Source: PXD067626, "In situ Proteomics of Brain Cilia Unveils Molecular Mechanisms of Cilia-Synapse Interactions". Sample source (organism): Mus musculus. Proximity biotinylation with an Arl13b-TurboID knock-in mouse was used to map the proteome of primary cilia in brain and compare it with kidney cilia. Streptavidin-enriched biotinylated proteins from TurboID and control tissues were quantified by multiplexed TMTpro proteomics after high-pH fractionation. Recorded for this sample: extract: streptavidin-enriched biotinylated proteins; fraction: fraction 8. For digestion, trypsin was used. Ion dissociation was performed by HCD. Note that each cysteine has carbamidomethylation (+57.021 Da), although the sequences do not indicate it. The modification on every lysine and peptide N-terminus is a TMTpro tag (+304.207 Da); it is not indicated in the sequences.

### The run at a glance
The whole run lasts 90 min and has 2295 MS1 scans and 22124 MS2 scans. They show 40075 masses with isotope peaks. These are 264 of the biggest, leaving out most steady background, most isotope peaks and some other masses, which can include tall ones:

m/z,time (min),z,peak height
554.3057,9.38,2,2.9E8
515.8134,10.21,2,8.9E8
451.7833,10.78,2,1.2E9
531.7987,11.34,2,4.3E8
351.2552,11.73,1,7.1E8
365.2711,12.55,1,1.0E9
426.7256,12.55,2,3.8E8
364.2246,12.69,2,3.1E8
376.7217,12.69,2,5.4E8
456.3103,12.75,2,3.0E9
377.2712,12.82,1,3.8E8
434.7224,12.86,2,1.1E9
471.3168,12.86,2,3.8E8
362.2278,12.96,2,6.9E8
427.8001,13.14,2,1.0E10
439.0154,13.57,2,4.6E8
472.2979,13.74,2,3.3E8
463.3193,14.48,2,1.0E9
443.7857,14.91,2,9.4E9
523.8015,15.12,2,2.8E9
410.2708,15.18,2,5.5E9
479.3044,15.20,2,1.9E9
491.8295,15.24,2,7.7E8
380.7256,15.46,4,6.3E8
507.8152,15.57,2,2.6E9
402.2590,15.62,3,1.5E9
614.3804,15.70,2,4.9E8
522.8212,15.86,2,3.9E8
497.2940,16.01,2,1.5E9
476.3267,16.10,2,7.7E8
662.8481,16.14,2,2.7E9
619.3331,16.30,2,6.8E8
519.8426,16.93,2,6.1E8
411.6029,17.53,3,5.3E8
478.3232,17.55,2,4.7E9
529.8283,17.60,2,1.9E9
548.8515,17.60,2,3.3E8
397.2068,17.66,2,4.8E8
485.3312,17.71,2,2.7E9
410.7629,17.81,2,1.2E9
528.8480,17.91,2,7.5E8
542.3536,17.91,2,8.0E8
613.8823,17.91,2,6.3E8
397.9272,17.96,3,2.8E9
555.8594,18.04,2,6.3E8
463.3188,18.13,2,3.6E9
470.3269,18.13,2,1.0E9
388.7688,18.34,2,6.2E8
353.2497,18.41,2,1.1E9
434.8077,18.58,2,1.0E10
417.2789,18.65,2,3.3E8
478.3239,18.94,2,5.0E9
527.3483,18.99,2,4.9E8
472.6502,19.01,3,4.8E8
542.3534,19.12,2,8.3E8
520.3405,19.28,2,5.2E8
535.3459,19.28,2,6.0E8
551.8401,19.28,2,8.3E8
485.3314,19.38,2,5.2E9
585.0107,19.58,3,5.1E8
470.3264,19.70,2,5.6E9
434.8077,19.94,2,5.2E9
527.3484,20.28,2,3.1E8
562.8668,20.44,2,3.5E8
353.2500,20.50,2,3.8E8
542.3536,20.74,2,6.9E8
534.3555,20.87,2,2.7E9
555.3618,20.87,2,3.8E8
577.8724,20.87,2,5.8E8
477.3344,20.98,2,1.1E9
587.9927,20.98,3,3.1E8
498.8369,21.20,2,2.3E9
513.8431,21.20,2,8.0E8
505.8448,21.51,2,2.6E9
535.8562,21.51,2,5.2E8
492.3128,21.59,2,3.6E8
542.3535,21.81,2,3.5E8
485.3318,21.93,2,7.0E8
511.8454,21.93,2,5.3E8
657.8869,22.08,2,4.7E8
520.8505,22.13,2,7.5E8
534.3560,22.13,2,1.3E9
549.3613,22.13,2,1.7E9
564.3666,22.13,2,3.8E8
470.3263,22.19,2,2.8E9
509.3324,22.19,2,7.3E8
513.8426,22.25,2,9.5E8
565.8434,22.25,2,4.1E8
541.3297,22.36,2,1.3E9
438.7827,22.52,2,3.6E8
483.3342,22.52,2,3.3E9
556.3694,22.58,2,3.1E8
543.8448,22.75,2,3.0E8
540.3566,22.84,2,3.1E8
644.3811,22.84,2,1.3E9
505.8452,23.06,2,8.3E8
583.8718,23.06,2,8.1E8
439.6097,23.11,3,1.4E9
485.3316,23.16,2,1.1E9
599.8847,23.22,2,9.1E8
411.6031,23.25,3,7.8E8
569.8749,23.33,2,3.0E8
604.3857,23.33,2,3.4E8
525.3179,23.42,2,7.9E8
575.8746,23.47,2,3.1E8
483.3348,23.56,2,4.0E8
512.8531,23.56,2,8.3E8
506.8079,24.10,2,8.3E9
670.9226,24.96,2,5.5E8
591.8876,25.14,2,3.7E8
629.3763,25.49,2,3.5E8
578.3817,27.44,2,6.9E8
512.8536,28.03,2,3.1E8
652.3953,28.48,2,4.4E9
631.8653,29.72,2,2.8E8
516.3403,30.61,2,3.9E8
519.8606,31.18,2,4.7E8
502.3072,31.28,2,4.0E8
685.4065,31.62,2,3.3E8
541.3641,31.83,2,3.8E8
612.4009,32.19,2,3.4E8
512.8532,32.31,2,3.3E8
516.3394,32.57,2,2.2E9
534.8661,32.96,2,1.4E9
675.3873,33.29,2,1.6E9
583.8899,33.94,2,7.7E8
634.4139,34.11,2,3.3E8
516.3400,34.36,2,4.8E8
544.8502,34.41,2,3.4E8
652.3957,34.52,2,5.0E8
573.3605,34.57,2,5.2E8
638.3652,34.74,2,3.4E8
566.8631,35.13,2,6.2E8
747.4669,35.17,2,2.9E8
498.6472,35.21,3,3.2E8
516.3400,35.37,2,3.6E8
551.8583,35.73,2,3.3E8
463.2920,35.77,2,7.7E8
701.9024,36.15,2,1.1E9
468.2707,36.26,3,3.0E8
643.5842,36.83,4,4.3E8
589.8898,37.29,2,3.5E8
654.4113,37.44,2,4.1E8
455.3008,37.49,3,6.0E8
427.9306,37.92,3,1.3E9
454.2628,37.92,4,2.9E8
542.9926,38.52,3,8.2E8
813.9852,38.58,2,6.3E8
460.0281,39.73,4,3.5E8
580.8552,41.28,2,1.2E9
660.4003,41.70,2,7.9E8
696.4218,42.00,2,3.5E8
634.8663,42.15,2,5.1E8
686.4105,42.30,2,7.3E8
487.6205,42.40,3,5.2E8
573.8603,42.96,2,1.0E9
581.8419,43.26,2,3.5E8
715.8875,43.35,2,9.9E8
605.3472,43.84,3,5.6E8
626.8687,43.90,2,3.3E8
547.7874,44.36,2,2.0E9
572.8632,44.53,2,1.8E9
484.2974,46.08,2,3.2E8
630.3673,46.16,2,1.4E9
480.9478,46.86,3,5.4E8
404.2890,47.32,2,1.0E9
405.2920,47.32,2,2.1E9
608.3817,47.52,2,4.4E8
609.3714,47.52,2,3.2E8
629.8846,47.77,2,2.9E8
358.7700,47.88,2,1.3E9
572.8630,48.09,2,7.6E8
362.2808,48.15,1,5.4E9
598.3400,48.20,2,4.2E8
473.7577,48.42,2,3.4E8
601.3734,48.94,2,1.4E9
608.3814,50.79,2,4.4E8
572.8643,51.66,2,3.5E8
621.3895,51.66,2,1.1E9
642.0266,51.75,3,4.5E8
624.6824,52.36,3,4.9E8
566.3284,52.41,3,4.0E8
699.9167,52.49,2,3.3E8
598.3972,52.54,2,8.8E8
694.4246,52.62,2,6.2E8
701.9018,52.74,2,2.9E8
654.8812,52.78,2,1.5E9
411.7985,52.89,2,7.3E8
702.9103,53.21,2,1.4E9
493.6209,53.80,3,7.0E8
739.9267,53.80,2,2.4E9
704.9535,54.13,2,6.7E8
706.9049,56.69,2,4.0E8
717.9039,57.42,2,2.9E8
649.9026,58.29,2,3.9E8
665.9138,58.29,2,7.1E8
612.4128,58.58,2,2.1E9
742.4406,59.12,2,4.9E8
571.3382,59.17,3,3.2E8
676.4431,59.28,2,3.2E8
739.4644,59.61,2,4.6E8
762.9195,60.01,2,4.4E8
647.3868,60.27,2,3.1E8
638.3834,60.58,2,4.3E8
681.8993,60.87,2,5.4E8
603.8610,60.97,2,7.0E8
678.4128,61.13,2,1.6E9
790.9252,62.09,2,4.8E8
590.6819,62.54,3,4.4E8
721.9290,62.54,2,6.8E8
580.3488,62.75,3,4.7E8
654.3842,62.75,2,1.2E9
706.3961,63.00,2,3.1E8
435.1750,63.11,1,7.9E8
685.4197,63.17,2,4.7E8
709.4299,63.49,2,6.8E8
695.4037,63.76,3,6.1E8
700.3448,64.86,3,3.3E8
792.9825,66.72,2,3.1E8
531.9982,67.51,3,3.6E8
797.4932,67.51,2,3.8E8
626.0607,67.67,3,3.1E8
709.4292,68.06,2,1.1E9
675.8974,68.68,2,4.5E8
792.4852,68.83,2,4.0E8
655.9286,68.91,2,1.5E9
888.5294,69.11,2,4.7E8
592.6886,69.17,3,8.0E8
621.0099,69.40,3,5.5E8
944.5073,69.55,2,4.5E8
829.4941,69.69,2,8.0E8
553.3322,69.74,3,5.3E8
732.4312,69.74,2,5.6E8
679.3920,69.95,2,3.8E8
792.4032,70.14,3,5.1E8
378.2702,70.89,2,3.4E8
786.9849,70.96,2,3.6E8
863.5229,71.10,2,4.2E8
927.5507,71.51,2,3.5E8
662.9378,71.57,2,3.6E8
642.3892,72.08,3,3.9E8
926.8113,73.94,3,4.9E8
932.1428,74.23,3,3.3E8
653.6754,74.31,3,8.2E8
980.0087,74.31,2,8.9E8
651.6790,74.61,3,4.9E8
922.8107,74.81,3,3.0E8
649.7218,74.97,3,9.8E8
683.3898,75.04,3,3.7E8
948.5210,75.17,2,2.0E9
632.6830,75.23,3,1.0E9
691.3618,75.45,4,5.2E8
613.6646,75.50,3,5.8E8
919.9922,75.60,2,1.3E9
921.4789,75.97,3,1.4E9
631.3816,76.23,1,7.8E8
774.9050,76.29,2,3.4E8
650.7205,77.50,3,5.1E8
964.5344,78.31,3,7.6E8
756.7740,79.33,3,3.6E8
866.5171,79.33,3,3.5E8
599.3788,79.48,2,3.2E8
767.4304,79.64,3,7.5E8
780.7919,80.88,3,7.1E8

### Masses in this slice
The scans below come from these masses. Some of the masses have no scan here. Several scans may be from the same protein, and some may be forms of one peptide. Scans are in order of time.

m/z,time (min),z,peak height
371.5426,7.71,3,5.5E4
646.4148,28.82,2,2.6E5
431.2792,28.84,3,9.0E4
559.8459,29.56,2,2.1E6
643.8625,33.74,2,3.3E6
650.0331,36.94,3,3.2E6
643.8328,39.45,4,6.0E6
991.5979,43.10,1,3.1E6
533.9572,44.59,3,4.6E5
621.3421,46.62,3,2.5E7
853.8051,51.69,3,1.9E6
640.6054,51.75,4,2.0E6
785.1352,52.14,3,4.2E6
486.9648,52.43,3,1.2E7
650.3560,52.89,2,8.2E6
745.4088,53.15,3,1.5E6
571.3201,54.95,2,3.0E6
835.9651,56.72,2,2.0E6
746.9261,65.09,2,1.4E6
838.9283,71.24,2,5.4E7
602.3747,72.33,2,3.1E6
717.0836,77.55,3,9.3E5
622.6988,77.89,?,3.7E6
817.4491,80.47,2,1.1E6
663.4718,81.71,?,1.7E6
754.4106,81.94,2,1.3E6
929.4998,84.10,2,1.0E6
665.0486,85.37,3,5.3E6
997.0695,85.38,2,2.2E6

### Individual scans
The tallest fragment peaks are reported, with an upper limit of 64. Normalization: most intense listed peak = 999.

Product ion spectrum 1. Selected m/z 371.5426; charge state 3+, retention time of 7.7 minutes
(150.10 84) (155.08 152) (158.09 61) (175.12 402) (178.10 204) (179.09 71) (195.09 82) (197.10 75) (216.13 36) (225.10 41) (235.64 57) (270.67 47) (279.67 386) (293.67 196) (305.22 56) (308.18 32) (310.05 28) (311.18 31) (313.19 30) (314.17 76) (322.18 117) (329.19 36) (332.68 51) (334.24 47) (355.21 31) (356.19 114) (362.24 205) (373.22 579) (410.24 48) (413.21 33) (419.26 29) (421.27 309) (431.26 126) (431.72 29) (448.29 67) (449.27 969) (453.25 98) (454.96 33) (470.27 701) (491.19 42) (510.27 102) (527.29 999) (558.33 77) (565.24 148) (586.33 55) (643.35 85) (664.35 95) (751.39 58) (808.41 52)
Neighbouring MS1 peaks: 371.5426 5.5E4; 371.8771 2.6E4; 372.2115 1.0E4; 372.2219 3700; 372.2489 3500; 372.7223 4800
Leading candidate: GSHGPPTR
Posterior probability: 99%
Competing matches: none found
Peaks accounted for: y1 (175.12) | y3 (373.22) | y4 (470.27) | y4 2+ (235.64) | y5 (527.29) | y6 (664.35) | y6 2+ (332.68) | y7 (751.39) | b1 (362.24) | b2 (449.27) | b3 (586.33) | b3 2+ (293.67) | b4 (643.35) | b4 2+ (322.18) | y1-NH3 (158.09) | y3-H2O (355.21) | y3-NH3 (356.19) | y4-NH3 (453.25) | y5-NH3 (510.27) | b2-H2O (431.26) | a1 (334.24) | a2 (421.27) | a3 (558.33) | GP internal (155.08) | HG internal (195.09) | SH-CO internal (197.10) | SH internal (225.10) | cleaved tag (305.22)

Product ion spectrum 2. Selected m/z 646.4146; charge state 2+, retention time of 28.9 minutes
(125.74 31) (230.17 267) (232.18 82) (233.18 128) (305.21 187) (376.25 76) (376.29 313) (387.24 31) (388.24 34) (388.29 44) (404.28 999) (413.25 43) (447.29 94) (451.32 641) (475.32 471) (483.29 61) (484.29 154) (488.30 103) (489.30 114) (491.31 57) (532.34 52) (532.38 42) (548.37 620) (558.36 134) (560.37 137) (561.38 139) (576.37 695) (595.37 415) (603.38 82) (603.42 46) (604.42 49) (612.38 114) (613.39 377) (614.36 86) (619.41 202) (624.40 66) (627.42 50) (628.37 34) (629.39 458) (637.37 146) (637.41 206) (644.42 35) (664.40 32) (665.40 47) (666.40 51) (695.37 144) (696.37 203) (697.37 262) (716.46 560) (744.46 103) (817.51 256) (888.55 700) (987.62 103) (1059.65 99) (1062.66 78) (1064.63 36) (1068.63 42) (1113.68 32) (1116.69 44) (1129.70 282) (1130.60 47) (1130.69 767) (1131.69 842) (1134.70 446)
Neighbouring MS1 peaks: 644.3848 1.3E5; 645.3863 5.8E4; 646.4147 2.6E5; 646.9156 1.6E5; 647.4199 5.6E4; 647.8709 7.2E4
Leading candidate: VATAPPK
Posterior probability: 90%
Competing matches: none found
Peaks accounted for: y1 (451.32) | y2 (548.37) | y4 (716.46) | y5 (817.51) | y6 (888.55) | b1 (404.28) | b2 (475.32) | b3 (576.37) | b5 (744.46) | y3-H2O (627.42) | b3-H2O (558.36) | b4-H2O (629.39) | a1 (376.29) | precursor-H2O 2+ (637.41) | cleaved tag (305.21)

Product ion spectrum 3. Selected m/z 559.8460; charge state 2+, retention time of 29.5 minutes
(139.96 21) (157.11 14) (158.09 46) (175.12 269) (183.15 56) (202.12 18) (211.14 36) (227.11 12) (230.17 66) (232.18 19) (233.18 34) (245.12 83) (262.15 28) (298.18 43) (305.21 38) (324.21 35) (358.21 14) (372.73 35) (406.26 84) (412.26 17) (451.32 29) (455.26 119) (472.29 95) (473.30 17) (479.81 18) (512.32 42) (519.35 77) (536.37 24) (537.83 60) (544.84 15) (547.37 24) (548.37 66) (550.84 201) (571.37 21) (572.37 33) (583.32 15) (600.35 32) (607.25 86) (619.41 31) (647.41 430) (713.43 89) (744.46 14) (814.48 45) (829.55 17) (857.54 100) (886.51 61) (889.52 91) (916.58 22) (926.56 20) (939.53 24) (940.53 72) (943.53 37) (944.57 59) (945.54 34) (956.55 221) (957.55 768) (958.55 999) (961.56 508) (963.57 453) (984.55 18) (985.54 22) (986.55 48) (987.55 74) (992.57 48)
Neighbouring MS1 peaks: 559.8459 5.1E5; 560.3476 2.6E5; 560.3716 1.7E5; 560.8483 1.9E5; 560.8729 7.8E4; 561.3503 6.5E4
Leading candidate: TLQPLSR
Posterior probability: 99%
Competing matches: none found
Peaks accounted for: y1 (175.12) | y2 (262.15) | y4 (472.29) | y5 (600.35) | y6 (713.43) | b1 (406.26) | b2 (519.35) | b3 (647.41) | b4 (744.46) | b5 (857.54) | b6 (944.57) | y1-H2O (157.11) | y1-NH3 (158.09) | y2-NH3 (245.12) | y3-NH3 (358.21) | y4-NH3 (455.26) | y5-NH3 (583.32) | b6-H2O (926.56) | a3 (619.41) | a5 (829.55) | a6 (916.58) | precursor-H2O 2+ (550.84) | PLS internal (298.18) | cleaved tag (305.21)

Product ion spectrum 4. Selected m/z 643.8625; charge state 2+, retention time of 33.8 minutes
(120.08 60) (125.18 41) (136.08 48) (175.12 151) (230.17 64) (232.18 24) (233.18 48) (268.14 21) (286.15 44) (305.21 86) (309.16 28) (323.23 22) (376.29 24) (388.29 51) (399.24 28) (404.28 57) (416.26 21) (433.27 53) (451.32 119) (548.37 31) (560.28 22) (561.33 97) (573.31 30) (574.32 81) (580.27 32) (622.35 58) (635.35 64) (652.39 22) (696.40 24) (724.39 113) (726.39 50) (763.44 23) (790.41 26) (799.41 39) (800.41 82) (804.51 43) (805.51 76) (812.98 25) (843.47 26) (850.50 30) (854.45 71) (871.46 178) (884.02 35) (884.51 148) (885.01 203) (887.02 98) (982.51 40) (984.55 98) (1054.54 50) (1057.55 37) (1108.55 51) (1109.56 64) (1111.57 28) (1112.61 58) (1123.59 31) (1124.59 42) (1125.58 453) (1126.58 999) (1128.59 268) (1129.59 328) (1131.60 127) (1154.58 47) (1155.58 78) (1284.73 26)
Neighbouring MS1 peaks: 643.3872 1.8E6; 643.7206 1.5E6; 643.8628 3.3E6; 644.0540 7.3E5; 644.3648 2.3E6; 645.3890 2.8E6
Leading candidate: QQYFIQR
Posterior probability: 99%
Competing matches: none found
Peaks accounted for: y1 (175.12) | y3 (416.26) | y5 (726.39) | y6 (854.45) | b1 (433.27) | b2 (561.33) | b3 (724.39) | b4 (871.46) | b5 (984.55) | b6 (1112.61) | y2-NH3 (286.15) | y3-NH3 (399.24) | a3 (696.40) | a4 (843.47) | precursor-NH3 2+ (635.35) | imm F (120.08) | imm Y (136.08) | cleaved tag (305.21)

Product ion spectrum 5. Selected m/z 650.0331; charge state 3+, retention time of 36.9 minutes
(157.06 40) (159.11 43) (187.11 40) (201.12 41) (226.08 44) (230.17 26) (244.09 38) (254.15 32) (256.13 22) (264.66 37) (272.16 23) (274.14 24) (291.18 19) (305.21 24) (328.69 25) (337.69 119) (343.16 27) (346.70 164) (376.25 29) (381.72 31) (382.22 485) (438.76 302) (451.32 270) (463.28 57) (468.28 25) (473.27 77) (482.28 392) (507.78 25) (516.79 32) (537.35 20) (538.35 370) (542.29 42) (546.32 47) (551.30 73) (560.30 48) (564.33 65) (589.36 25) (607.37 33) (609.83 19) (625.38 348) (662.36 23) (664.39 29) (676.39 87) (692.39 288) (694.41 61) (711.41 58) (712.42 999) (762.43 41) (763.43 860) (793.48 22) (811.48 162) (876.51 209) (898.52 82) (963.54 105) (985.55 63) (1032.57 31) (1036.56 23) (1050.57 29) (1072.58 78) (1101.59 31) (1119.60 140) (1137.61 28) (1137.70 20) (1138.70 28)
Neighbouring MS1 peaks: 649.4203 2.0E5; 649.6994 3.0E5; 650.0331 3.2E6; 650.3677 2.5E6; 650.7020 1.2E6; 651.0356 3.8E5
Leading candidate: ASTQALSSSVSSSK
Posterior probability: 99%
Competing matches: none found
Peaks accounted for: y1 (451.32) | y2 (538.35) | y3 (625.38) | y4 (712.42) | y5 (811.48) | y6 (898.52) | y7 (985.55) | y8 (1072.58) | b1 (376.25) | b2 (463.28) | b3 (564.33) | b4 (692.39) | b5 (763.43) | b6 (876.51) | b7 (963.54) | b8 (1050.57) | b9 (1137.61) | y3-H2O (607.37) | y4-H2O (694.41) | y5-H2O (793.48) | b3-H2O (546.32) | b8-H2O (1032.57) | b9-H2O (1119.60) | a4 (664.39) | SV-CO internal (159.11) | SV internal (187.11) | LS internal (201.12) | ALS-H2O internal (254.15) | SSV-H2O internal (256.13) | ALS internal (272.16) | SSV internal (274.14) | cleaved tag (305.21)

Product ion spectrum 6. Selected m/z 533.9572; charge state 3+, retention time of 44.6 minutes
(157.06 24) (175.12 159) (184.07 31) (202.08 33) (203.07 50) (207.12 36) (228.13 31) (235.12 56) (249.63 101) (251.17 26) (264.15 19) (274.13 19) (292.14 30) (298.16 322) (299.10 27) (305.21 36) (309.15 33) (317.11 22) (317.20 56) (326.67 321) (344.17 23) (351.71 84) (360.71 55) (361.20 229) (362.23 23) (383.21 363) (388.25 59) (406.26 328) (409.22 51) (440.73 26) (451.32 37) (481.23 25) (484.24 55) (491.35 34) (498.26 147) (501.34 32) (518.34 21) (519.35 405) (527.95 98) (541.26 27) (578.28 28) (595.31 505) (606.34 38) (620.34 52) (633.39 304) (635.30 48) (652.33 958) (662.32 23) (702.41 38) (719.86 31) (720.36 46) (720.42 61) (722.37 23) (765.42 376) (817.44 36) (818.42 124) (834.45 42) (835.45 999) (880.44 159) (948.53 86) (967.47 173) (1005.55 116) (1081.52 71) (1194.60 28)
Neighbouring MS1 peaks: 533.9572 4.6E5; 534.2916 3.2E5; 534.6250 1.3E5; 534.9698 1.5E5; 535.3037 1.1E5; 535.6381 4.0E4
Leading candidate: TLNSDLGPHWR
Posterior probability: 99%
Competing matches: none found
Peaks accounted for: y1 (175.12) | y2 (361.20) | y3 (498.26) | y3 2+ (249.63) | y4 (595.31) | y4 2+ (298.16) | y5 (652.33) | y5 2+ (326.67) | y6 (765.42) | y6 2+ (383.21) | y7 (880.44) | y7 2+ (440.73) | y8 (967.47) | y8 2+ (484.24) | y9 (1081.52) | y9 2+ (541.26) | y10 (1194.60) | b1 (406.26) | b2 (519.35) | b3 (633.39) | b4 (720.42) | b5 (835.45) | b6 (948.53) | b7 (1005.55) | b9 2+ (620.34) | y2-NH3 (344.17) | y3-NH3 (481.23) | y4-NH3 (578.28) | y5-NH3 (635.30) | b2-H2O (501.34) | b4-H2O (702.41) | b5-H2O (817.44) | b5-NH3 (818.42) | a2 (491.35) | precursor-H2O 3+ (527.95) | NS-H2O internal (184.07) | NS internal (202.08) | SD internal (203.07) | PH-CO internal (207.12) | LN internal (228.13) | PH internal (235.12) | GPH internal (292.14) | NSD-H2O internal (299.10) | NSD internal (317.11) | cleaved tag (305.21)

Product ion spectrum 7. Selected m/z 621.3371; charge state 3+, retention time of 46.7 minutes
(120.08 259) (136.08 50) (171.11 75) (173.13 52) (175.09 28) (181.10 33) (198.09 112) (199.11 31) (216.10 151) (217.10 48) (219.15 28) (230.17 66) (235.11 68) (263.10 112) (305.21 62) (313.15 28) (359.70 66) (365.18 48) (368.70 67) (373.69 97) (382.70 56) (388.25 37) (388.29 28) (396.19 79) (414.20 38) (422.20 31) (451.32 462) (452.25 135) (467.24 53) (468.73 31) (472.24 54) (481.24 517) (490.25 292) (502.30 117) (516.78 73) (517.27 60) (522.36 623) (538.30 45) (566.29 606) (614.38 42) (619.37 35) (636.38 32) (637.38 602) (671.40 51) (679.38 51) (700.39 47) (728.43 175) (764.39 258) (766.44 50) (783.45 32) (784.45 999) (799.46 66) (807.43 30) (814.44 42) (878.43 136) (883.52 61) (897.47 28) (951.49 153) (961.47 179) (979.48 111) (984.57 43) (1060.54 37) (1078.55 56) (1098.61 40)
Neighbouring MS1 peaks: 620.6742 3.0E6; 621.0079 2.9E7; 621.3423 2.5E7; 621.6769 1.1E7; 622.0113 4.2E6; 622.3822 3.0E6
Leading candidate: M(ox)NPTNTVFDAK
Posterior probability: 99%
Competing matches: none found
Peaks accounted for: y1 (451.32) | y2 (522.36) | y3 (637.38) | y4 (784.45) | y5 (883.52) | y6 (984.57) | y7 (1098.61) | b1 (452.25) | b2 (566.29) | b4 (764.39) | b5 (878.43) | b6 (979.48) | b7 (1078.55) | y3-H2O (619.37) | y4-H2O (766.44) | b2-CH4SO (502.30) | b4-CH4SO (700.39) | b5-CH4SO (814.44) | b6-H2O (961.47) | b7-H2O (1060.54) | a2 (538.30) | a6 (951.49) | PT-CO internal (171.11) | PT-H2O internal (181.10) | TN-H2O internal (198.09) | PT internal (199.11) | TN internal (216.10) | FD-CO internal (235.11) | FD internal (263.10) | NPT internal (313.15) | PTNT internal (414.20) | imm F (120.08) | cleaved tag (305.21)

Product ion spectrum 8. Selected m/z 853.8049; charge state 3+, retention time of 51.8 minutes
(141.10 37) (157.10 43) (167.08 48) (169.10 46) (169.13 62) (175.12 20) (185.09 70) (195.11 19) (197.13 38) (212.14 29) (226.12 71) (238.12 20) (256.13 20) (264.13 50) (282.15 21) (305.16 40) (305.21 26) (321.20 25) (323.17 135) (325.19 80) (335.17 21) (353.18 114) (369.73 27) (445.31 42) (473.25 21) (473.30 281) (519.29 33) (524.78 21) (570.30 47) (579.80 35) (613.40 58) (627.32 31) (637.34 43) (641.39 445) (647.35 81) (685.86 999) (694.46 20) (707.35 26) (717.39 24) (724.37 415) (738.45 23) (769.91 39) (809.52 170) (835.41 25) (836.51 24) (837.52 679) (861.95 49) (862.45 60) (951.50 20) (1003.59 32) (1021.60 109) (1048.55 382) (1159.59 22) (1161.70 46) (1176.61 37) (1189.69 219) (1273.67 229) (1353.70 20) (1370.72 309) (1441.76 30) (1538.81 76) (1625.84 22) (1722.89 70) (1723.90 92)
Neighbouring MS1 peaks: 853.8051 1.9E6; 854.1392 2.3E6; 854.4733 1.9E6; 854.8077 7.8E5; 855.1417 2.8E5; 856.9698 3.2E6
Leading candidate: PAPAPVPSPAPPQPVQPGPPGGSR
Posterior probability: 99%
Competing matches: none found
Peaks accounted for: y1 (175.12) | y5 (473.25) | y6 (570.30) | y7 (627.32) | y8 (724.37) | y10 (951.50) | y11 (1048.55) | y11 2+ (524.78) | y12 (1176.61) | y13 (1273.67) | y13 2+ (637.34) | y14 (1370.72) | y14 2+ (685.86) | y15 (1441.76) | y16 (1538.81) | y16 2+ (769.91) | y17 (1625.84) | y18 (1722.89) | y18 2+ (861.95) | b2 (473.30) | b4 (641.39) | b5 (738.45) | b6 (837.52) | b8 (1021.60) | b10 (1189.69) | y7-H2O 2+ (305.16) | y8-NH3 (707.35) | y9-NH3 (835.41) | y12-NH3 (1159.59) | y12-H2O 2+ (579.80) | y14-NH3 (1353.70) | b8-H2O (1003.59) | a2 (445.31) | a4 (613.40) | a6 (809.52) | a10 (1161.70) | AP-CO internal (141.10) | PS-CO internal (157.10) | PS-H2O internal (167.08) | AP internal (169.10) | PV-CO internal (169.13) | PS internal (185.09) | PP internal (195.11) | PV internal (197.13) | PQ internal (226.12) | SPA-H2O internal (238.12) | SPA internal (256.13) | PSP-H2O internal (264.13) | PSP internal (282.15) | PPQ internal (323.17) | QPV internal (325.19) | PSPA internal (353.18) | PPQPV internal (519.29) | PPQPVQ internal (647.35) | cleaved tag (305.21) | y18 2+ M+1 (862.45) | y18 M+1 (1723.90)

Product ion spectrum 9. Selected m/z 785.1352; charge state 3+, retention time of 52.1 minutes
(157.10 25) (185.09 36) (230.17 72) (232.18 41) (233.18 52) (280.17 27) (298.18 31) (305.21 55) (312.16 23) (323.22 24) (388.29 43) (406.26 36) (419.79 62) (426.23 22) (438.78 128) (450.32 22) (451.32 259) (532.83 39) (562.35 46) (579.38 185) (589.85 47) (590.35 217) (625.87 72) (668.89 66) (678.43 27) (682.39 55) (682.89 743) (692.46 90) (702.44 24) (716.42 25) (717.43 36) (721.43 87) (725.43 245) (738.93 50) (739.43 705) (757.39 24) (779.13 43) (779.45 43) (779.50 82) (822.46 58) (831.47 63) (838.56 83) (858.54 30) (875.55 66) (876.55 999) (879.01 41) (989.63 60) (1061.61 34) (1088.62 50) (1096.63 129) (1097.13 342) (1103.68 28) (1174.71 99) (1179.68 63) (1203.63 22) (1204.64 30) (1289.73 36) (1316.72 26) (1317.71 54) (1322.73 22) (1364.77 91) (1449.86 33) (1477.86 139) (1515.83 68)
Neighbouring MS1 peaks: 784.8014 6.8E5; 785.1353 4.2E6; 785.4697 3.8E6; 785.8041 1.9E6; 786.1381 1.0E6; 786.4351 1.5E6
Leading candidate: TKPEDANLPSLQK
Posterior probability: 99%
Competing matches: none found
Peaks accounted for: y1 (451.32) | y2 (579.38) | y3 (692.46) | y4 (779.50) | y5 (876.55) | y5 2+ (438.78) | y6 (989.63) | y7 (1103.68) | y8 (1174.71) | y9 (1289.73) | y11 (1515.83) | b1 (406.26) | b2 (838.56) | b2 2+ (419.79) | b4 2+ (532.83) | b5 (1179.68) | b5 2+ (590.35) | b6 2+ (625.87) | b7 (1364.77) | b7 2+ (682.89) | b8 (1477.86) | b8 2+ (739.43) | b10 2+ (831.47) | y2-NH3 (562.35) | y5-H2O (858.54) | b10-H2O 2+ (822.46) | b11-H2O 2+ (879.01) | a8 (1449.86) | precursor-H2O 3+ (779.13) | precursor-NH3 3+ (779.45) | PS-CO internal (157.10) | PS internal (185.09) | LPS-H2O internal (280.17) | LPS internal (298.18) | PSLQ internal (426.23) | cleaved tag (305.21)

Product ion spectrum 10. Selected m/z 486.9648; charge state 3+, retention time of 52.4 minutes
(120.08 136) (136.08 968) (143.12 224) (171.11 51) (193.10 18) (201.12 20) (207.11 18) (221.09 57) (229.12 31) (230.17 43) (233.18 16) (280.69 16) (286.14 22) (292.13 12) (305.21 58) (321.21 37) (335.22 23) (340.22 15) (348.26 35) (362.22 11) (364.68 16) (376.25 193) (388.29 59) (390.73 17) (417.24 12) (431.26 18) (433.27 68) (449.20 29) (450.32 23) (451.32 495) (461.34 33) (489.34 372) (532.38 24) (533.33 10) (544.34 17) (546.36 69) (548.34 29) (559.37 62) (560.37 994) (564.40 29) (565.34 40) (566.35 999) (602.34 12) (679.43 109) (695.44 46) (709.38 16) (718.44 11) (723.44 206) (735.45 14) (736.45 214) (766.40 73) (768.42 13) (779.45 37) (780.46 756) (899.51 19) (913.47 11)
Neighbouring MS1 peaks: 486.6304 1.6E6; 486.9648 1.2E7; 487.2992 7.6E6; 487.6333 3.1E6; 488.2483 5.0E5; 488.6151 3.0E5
Leading candidate: AIAYGLDK
Posterior probability: 95%
Competing matches: ALAYGLDK, probability 5%
The I/L forms fit the peaks equally well.
Peaks accounted for (top candidate): y1 (451.32) | y2 (566.35) | y3 (679.43) | y3 2+ (340.22) | y4 (736.45) | y5 (899.51) | b1 (376.25) | b2 (489.34) | b3 (560.37) | b4 (723.44) | b5 (780.46) | y2-H2O (548.34) | y4-H2O (718.44) | a1 (348.26) | a2 (461.34) | a3 (532.38) | a4 (695.44) | GL-CO internal (143.12) | GL internal (171.11) | YG-CO internal (193.10) | LD-CO internal (201.12) | YG internal (221.09) | LD internal (229.12) | GLD internal (286.14) | AYG internal (292.13) | YGLD internal (449.20) | imm Y (136.08) | cleaved tag (305.21)

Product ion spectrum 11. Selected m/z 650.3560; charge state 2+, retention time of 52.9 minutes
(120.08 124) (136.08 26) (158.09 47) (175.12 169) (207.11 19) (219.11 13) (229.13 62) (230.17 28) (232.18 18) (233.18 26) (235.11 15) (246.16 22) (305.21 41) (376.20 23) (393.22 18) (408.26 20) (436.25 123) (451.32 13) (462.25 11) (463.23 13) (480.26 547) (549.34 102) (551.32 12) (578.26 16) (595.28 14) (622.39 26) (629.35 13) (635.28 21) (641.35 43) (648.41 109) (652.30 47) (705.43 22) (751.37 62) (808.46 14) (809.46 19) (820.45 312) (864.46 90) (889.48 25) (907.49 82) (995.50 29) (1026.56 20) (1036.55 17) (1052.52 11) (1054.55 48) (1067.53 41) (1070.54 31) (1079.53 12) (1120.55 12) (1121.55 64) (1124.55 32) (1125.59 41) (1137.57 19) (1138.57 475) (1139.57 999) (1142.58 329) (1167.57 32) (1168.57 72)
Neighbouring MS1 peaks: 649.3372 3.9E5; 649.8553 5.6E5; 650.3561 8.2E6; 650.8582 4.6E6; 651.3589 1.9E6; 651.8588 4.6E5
Leading candidate: MLVGDSFAR
Posterior probability: 99%
Competing matches: none found
Peaks accounted for: y1 (175.12) | y2 (246.16) | y3 (393.22) | y4 (480.26) | y5 (595.28) | y6 (652.30) | y7 (751.37) | y8 (864.46) | b1 (436.25) | b2 (549.34) | b3 (648.41) | b4 (705.43) | b5 (820.45) | b6 (907.49) | b7 (1054.55) | b8 (1125.59) | y1-NH3 (158.09) | y2-NH3 (229.13) | y4-H2O (462.25) | y4-NH3 (463.23) | y5-NH3 (578.26) | y6-NH3 (635.28) | b6-H2O (889.48) | b7-H2O (1036.55) | a1 (408.26) | a7 (1026.56) | precursor-H2O 2+ (641.35) | SF-CO internal (207.11) | FA internal (219.11) | SF internal (235.11) | imm F (120.08) | cleaved tag (305.21)

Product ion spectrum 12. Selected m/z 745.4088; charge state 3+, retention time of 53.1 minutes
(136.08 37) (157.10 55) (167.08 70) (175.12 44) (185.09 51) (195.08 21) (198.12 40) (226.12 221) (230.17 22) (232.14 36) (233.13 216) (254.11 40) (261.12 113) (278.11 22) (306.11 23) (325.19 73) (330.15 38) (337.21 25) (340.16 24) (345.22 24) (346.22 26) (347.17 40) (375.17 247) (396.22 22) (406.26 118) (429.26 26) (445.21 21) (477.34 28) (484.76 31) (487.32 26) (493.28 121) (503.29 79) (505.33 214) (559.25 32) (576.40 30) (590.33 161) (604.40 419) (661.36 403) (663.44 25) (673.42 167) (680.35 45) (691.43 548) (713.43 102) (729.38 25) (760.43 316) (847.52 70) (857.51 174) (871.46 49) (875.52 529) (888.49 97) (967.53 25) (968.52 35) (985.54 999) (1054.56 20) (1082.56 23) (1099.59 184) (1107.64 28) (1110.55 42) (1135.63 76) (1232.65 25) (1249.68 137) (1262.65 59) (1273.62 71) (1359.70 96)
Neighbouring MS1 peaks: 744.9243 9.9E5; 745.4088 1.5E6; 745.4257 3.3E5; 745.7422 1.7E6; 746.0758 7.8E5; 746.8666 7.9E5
Leading candidate: TVVSPSPYNPQVASGTLGR
Posterior probability: 99%
Competing matches: none found
Peaks accounted for: y1 (175.12) | y2 (232.14) | y3 (345.22) | y5 (503.29) | y6 (590.33) | y7 (661.36) | y8 (760.43) | y9 (888.49) | y10 (985.54) | y10 2+ (493.28) | y11 (1099.59) | y12 (1262.65) | y13 (1359.70) | y13 2+ (680.35) | b1 (406.26) | b2 (505.33) | b3 (604.40) | b4 (691.43) | b6 (875.52) | b8 (1135.63) | b9 (1249.68) | y9-NH3 (871.46) | y10-H2O (967.53) | y10-NH3 (968.52) | y10-NH3 2+ (484.76) | y11-NH3 (1082.56) | b2-H2O (487.32) | b4-H2O (673.42) | b6-H2O (857.51) | b9-NH3 (1232.65) | a2 (477.34) | a3 (576.40) | a4 (663.44) | a6 (847.52) | a8 (1107.64) | SP-CO internal (157.10) | SP-H2O internal (167.08) | SP internal (185.09) | PQ-CO internal (198.12) | PQ internal (226.12) | PY-CO internal (233.13) | PY internal (261.12) | YN internal (278.11) | PQV internal (325.19) | NPQ internal (340.16) | PYN internal (375.17) | PQVA internal (396.22) | PSPY internal (445.21) | PSPYN internal (559.25) | imm Y (136.08)

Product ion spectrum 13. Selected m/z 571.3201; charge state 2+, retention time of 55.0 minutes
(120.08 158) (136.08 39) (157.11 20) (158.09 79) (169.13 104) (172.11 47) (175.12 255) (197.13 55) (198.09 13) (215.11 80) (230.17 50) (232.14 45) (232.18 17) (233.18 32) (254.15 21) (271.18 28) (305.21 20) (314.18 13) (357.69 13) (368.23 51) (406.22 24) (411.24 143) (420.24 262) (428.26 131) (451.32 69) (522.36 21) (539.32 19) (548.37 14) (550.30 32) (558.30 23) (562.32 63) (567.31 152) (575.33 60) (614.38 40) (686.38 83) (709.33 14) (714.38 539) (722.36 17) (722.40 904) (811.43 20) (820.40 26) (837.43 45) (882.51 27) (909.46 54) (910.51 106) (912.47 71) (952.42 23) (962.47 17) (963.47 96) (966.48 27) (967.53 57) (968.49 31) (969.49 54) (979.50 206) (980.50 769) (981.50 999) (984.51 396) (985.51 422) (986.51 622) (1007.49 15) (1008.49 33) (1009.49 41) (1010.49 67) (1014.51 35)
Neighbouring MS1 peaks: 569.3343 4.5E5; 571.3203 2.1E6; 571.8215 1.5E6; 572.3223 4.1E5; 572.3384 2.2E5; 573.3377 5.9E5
Leading candidate: DFFPVGR
Posterior probability: 99%
Competing matches: none found
Peaks accounted for: y1 (175.12) | y2 (232.14) | y4 (428.26) | y5 (575.33) | y6 (722.40) | b1 (420.24) | b2 (567.31) | b3 (714.38) | b4 (811.43) | b5 (910.51) | b6 (967.53) | y1-H2O (157.11) | y1-NH3 (158.09) | y2-NH3 (215.11) | y3-NH3 (314.18) | y4-NH3 (411.24) | y5-NH3 (558.30) | a2 (539.32) | a3 (686.38) | a5 (882.51) | precursor-H2O 2+ (562.32) | PVG internal (254.15) | imm F (120.08) | cleaved tag (305.21)

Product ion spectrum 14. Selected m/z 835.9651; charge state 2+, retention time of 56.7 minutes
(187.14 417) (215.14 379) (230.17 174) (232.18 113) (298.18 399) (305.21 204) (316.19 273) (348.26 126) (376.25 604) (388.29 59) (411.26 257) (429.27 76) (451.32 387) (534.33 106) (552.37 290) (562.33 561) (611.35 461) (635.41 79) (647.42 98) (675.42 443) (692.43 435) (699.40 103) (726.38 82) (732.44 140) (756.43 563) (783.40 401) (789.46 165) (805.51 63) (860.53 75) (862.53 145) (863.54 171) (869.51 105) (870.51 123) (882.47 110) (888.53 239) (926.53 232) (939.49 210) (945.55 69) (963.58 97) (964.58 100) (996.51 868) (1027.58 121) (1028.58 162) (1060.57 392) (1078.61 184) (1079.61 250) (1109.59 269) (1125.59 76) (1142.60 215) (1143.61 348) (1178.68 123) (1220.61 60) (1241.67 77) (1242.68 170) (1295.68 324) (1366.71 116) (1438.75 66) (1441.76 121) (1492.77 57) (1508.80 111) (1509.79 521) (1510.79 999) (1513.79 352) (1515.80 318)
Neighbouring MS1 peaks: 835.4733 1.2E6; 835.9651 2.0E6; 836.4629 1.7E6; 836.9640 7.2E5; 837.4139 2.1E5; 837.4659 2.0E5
Leading candidate: AWIGGVGDCK
Posterior probability: 99%
Competing matches: none found
Peaks accounted for: y1 (451.32) | y2 (611.35) | y3 (726.38) | y4 (783.40) | y5 (882.47) | y6 (939.49) | y7 (996.51) | y8 (1109.59) | y9 (1295.68) | b1 (376.25) | b2 (562.33) | b3 (675.42) | b4 (732.44) | b5 (789.46) | b6 (888.53) | b7 (945.55) | b8 (1060.57) | b9 (1220.61) | b6-H2O (870.51) | a1 (348.26) | a2 (534.33) | a3 (647.42) | a6 (860.53) | cleaved tag (305.21)

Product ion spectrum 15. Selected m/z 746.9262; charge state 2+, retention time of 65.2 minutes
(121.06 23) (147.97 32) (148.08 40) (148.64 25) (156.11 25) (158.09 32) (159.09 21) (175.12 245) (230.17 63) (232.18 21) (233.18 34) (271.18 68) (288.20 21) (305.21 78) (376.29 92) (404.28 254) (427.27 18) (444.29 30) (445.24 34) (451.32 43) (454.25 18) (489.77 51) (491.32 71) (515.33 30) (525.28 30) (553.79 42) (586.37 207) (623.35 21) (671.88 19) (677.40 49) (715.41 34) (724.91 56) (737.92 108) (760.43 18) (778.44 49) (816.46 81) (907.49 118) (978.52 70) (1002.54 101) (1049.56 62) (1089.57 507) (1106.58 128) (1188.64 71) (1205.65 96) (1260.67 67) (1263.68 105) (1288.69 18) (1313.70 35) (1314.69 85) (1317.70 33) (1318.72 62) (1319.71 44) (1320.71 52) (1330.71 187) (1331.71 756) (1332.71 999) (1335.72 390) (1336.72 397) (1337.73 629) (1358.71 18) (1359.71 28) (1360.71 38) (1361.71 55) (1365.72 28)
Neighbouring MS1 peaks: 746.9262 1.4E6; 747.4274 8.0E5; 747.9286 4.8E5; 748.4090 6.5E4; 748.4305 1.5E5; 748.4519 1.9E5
Leading candidate: VSWTEAAGVIR
Posterior probability: 99%
Competing matches: none found
Peaks accounted for: y1 (175.12) | y2 (288.20) | y4 (444.29) | y5 (515.33) | y6 (586.37) | y7 (715.41) | y8 (816.46) | y9 (1002.54) | y10 (1089.57) | b1 (404.28) | b2 (491.32) | b3 (677.40) | b4 (778.44) | b5 (907.49) | b6 (978.52) | b7 (1049.56) | b8 (1106.58) | b9 (1205.65) | y1-NH3 (158.09) | y2-NH3 (271.18) | y4-NH3 (427.27) | b4-H2O (760.43) | a1 (376.29) | precursor-H2O 2+ (737.92) | imm W (159.09) | cleaved tag (305.21)

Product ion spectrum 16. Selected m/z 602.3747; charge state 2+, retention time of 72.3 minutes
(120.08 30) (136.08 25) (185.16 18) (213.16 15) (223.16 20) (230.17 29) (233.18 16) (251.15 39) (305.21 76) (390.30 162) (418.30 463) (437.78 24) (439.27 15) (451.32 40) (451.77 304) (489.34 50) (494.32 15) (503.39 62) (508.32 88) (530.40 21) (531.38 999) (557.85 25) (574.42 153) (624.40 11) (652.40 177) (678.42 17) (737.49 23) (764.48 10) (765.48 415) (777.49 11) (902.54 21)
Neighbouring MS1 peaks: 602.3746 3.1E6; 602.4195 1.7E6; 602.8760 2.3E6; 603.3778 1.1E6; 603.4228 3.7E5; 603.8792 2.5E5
Leading candidate: IAYIHLVA
Posterior probability: 99%
Competing matches: none found
Peaks accounted for: y4 (439.27) | b1 (418.30) | b2 (489.34) | b3 (652.40) | b4 (765.48) | b5 (902.54) | b5 2+ (451.77) | b6 2+ (508.32) | b7 2+ (557.85) | a1 (390.30) | a3 (624.40) | a4 (737.49) | LV-CO internal (185.16) | LV internal (213.16) | IH-CO internal (223.16) | IH internal (251.15) | imm Y (136.08) | cleaved tag (305.21)

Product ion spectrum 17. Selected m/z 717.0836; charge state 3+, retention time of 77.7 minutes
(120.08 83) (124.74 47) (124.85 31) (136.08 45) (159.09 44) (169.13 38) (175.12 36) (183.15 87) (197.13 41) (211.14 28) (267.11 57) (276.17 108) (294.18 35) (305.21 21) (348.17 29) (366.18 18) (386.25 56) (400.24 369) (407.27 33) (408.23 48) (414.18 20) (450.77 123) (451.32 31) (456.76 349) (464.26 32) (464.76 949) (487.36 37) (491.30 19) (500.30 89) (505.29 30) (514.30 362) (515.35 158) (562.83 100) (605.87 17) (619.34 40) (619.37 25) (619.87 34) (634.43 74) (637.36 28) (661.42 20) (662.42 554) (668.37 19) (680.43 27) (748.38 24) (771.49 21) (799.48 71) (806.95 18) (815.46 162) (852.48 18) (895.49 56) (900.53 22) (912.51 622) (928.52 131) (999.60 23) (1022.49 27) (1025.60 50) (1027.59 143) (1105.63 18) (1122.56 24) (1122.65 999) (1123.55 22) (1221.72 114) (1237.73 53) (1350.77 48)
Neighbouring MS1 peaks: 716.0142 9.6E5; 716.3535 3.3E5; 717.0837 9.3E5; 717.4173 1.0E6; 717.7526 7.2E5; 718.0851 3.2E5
Leading candidate: PLFHEVPIPPVITETR
Posterior probability: 99%
Competing matches: none found
Peaks accounted for: y1 (175.12) | y2 (276.17) | y5 (619.34) | y7 (815.46) | y7 2+ (408.23) | y8 (912.51) | y8 2+ (456.76) | y9 (1025.60) | y10 (1122.65) | y11 (1221.72) | y12 (1350.77) | b2 (515.35) | b3 (662.42) | b4 (799.48) | b4 2+ (400.24) | b5 (928.52) | b5 2+ (464.76) | b6 (1027.59) | b6 2+ (514.30) | b7 2+ (562.83) | b8 (1237.73) | b8 2+ (619.37) | y8-NH3 (895.49) | y10-NH3 (1105.63) | b6-H2O 2+ (505.29) | a2 (487.36) | a3 (634.43) | a4 (771.49) | a5 (900.53) | a6 (999.60) | VP-CO internal (169.13) | PI-CO internal (183.15) | VP internal (197.13) | PI internal (211.14) | HE internal (267.11) | PPV internal (294.18) | HEV-H2O internal (348.17) | HEV internal (366.18) | VPIP internal (407.27) | FHE internal (414.18) | PPVITE internal (637.36) | imm F (120.08) | cleaved tag (305.21) | b8 2+ M+1 (619.87)

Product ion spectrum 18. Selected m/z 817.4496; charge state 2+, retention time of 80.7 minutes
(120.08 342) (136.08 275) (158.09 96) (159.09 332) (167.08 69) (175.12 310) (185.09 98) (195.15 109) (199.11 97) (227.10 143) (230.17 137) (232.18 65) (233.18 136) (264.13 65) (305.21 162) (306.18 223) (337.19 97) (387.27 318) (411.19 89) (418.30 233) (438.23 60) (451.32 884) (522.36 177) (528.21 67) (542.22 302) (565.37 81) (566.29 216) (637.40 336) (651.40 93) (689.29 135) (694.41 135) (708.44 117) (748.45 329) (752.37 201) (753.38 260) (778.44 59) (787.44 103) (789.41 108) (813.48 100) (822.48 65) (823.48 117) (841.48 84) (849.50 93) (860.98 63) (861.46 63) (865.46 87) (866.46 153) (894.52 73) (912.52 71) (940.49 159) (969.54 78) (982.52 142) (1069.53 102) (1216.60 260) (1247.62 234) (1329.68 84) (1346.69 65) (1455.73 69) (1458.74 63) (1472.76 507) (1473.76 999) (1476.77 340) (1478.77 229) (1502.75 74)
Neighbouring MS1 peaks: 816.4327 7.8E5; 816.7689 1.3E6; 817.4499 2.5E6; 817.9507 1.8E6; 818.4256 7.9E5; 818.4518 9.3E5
Leading candidate: LFEFAGYDVLR
Posterior probability: 99%
Competing matches: none found
Peaks accounted for: y1 (175.12) | y3 (387.27) | y8 (940.49) | y9 (1069.53) | y10 (1216.60) | b1 (418.30) | b2 (565.37) | b3 (694.41) | b4 (841.48) | b5 (912.52) | b6 (969.54) | b8 (1247.62) | b9 (1346.69) | y1-NH3 (158.09) | a4 (813.48) | imm F (120.08) | imm Y (136.08) | cleaved tag (305.21)

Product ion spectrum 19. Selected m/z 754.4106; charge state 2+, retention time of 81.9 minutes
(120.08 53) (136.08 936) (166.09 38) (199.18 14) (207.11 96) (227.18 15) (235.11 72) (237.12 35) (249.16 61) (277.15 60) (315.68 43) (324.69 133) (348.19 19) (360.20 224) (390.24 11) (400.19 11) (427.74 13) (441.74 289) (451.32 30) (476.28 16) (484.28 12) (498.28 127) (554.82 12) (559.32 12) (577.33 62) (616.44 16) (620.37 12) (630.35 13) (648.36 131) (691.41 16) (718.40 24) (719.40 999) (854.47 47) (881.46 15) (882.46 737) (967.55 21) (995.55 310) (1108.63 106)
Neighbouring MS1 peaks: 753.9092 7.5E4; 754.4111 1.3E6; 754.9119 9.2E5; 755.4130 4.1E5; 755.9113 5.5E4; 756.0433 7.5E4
Leading candidate: GNTAAYLLYAF
Posterior probability: 99%
Competing matches: none found
Peaks accounted for: y1 (166.09) | y2 (237.12) | y3 (400.19) | b2 (476.28) | b3 (577.33) | b4 (648.36) | b5 (719.40) | b6 (882.46) | b7 (995.55) | b8 (1108.63) | b3-H2O (559.32) | b4-H2O (630.35) | a4 (620.37) | a5 (691.41) | a6 (854.47) | a7 (967.55) | LL-CO internal (199.18) | AY-CO internal (207.11) | LL internal (227.18) | AY internal (235.11) | YL-CO internal (249.16) | YL internal (277.15) | AYL internal (348.19) | YLL internal (390.24) | imm F (120.08) | imm Y (136.08)

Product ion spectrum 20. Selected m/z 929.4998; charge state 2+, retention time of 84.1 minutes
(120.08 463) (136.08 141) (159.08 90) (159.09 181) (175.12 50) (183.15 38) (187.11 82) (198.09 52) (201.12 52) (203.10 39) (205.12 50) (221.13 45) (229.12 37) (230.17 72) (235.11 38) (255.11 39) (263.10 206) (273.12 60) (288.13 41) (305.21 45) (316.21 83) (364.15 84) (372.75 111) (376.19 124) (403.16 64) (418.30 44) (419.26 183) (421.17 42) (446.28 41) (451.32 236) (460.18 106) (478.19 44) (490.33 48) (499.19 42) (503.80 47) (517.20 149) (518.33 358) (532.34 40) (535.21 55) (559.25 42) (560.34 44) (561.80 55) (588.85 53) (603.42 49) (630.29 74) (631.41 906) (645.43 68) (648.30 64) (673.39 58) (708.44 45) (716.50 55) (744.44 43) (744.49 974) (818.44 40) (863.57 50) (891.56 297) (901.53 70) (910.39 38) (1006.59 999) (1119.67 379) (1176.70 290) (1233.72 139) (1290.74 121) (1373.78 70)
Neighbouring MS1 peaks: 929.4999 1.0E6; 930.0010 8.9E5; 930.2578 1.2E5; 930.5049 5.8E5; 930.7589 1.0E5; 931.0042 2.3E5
Leading candidate: NVLIFDLGGGTFDVS
Posterior probability: 99%
Competing matches: none found
Peaks accounted for: y2 (205.12) | b1 (419.26) | b2 (518.33) | b3 (631.41) | b4 (744.49) | b5 (891.56) | b6 (1006.59) | b7 (1119.67) | b8 (1176.70) | b9 (1233.72) | b10 (1290.74) | y2-H2O (187.11) | b11-H2O (1373.78) | a2 (490.33) | a3 (603.42) | a4 (716.50) | a5 (863.57) | GT internal (159.08) | DL-CO internal (201.12) | DL internal (229.12) | FD-CO internal (235.11) | FD internal (263.10) | GGGT internal (273.12) | TFD internal (364.15) | IFD internal (376.19) | GTFD internal (421.17) | imm F (120.08) | cleaved tag (305.21)

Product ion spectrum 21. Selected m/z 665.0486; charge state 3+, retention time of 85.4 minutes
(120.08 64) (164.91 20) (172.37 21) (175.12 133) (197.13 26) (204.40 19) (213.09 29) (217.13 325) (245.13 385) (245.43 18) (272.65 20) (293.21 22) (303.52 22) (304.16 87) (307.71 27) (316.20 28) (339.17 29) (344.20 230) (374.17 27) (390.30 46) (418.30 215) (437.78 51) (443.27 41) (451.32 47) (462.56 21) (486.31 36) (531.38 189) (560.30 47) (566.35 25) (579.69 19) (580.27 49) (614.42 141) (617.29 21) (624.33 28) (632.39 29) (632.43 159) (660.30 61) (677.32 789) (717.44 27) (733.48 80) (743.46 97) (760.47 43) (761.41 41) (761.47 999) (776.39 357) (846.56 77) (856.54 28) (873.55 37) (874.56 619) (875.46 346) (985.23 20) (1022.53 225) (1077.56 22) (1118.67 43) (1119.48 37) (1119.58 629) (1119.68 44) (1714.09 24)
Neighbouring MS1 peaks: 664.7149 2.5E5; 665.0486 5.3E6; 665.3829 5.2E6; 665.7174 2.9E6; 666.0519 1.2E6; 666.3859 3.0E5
Leading candidate: ILTELPFVVPFEER
Posterior probability: 99%
Competing matches: none found
Peaks accounted for: y1 (175.12) | y2 (304.16) | y4 (580.27) | y5 (677.32) | y5 2+ (339.17) | y6 (776.39) | y7 (875.46) | y8 (1022.53) | y9 (1119.58) | y9 2+ (560.30) | b1 (418.30) | b2 (531.38) | b3 (632.43) | b4 (761.47) | b5 (874.56) | b7 (1118.67) | y5-NH3 (660.30) | b3-H2O (614.42) | b4-H2O (743.46) | b5-H2O (856.54) | a1 (390.30) | a4 (733.48) | a5 (846.56) | VP internal (197.13) | PF-CO internal (217.13) | PF internal (245.13) | PFV internal (344.20) | PFE internal (374.17) | PFVV internal (443.27) | imm F (120.08) | b7 M+1 (1119.68)

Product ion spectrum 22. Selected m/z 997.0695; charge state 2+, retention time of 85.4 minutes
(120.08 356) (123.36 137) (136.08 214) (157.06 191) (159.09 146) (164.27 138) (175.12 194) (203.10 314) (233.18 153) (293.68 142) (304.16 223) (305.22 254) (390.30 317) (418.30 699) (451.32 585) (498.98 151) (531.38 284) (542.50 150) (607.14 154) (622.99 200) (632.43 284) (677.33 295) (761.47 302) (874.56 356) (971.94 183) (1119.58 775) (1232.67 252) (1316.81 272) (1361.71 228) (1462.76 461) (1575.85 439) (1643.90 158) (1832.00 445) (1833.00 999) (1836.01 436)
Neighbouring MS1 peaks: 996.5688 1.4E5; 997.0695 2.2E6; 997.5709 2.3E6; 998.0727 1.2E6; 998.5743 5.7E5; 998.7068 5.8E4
The same neutral mass as scan 21, at another charge and at about the same time. Recurring here: that scan's b2, b3, b4, b5, y1, y2, y5 and y9.
Leading candidate: ILTELPFVVPFEER
Posterior probability: 99%
Competing matches: none found
Peaks accounted for: y1 (175.12) | y2 (304.16) | y5 (677.33) | y9 (1119.58) | y10 (1232.67) | y11 (1361.71) | y12 (1462.76) | y13 (1575.85) | b1 (418.30) | b2 (531.38) | b3 (632.43) | b4 (761.47) | b5 (874.56) | b9 (1316.81) | a1 (390.30) | imm F (120.08) | cleaved tag (305.22)

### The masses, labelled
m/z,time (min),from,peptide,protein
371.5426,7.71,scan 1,GSHGPPTR,Rph3a
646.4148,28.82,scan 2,VATAPPK,Ank3
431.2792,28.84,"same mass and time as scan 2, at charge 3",VATAPPK,Ank3
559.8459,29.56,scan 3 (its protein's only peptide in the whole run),TLQPLSR,Ptcd2 (rests on one peptide)
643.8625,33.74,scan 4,QQYFIQR,Ube3c
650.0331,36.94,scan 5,ASTQALSSSVSSSK,Ddb1
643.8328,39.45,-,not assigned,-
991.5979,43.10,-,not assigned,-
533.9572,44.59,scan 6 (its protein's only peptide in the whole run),TLNSDLGPHWR,Coq8a (rests on one peptide)
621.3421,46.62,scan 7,M(ox)NPTNTVFDAK,Hspa8
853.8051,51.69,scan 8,PAPAPVPSPAPPQPVQPGPPGGSR,Rph3a
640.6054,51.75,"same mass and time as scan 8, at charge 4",PAPAPVPSPAPPQPVQPGPPGGSR,Rph3a
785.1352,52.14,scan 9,TKPEDANLPSLQK,Rnf123
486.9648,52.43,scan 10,AIAYGLDK,Hspa8 (or a close relative)
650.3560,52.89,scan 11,MLVGDSFAR,Ube3c
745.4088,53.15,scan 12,TVVSPSPYNPQVASGTLGR,Ank3
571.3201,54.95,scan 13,DFFPVGR,Cryzl1
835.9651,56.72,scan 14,AWIGGVGDCK,Bcat2
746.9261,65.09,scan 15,VSWTEAAGVIR,Cryzl1
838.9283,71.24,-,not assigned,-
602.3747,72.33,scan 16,IAYIHLVA,Ube3c
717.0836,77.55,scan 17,PLFHEVPIPPVITETR,Ank3
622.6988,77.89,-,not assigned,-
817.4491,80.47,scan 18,LFEFAGYDVLR,Rars1
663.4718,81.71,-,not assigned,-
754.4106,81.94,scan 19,GNTAAYLLYAF,Rars1
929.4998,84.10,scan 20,NVLIFDLGGGTFDVS,Hspa8 (or a close relative)
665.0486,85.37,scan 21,ILTELPFVVPFEER,Ube3c
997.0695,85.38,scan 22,ILTELPFVVPFEER,Ube3c

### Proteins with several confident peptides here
- Scans 1 and 8: 2 peptides of Rabphilin-3A (Rph3a, P47708). These scans cover residues 224-231 and 277-300 of its 681 residues.
- Scans 2, 12 and 17: 3 peptides of 480-kDa ankyrinG (Ank3, W6PPR4). These scans cover residues 1582-1600, 2141-2156 and 2496-2502 of its 4332 residues.
- Scans 4, 11, 16, 21 and 22: 4 peptides of Ubiquitin-protein ligase E3C (Ube3c, Q80U95). These scans cover residues 64-70, 685-698, 808-816 and 917-924 of its 1083 residues.
- Scans 7, 10 and 20: 3 peptides of Heat shock cognate 71 kDa protein (Hspa8, P63017). These scans cover residues 61-71, 180-187 and 194-208 of its 646 residues. 2 of the peptides could also come from a close relative.
- Scans 13 and 15: 2 peptides of Quinone oxidoreductase-like protein 1 (Cryzl1, Q921W4). These scans cover residues 58-64 and 117-127 of its 348 residues.
- Scans 18 and 19: 2 peptides of Arginine--tRNA ligase, cytoplasmic (Rars1, Q9D0I9). These scans cover residues 224-234 and 528-538 of its 660 residues.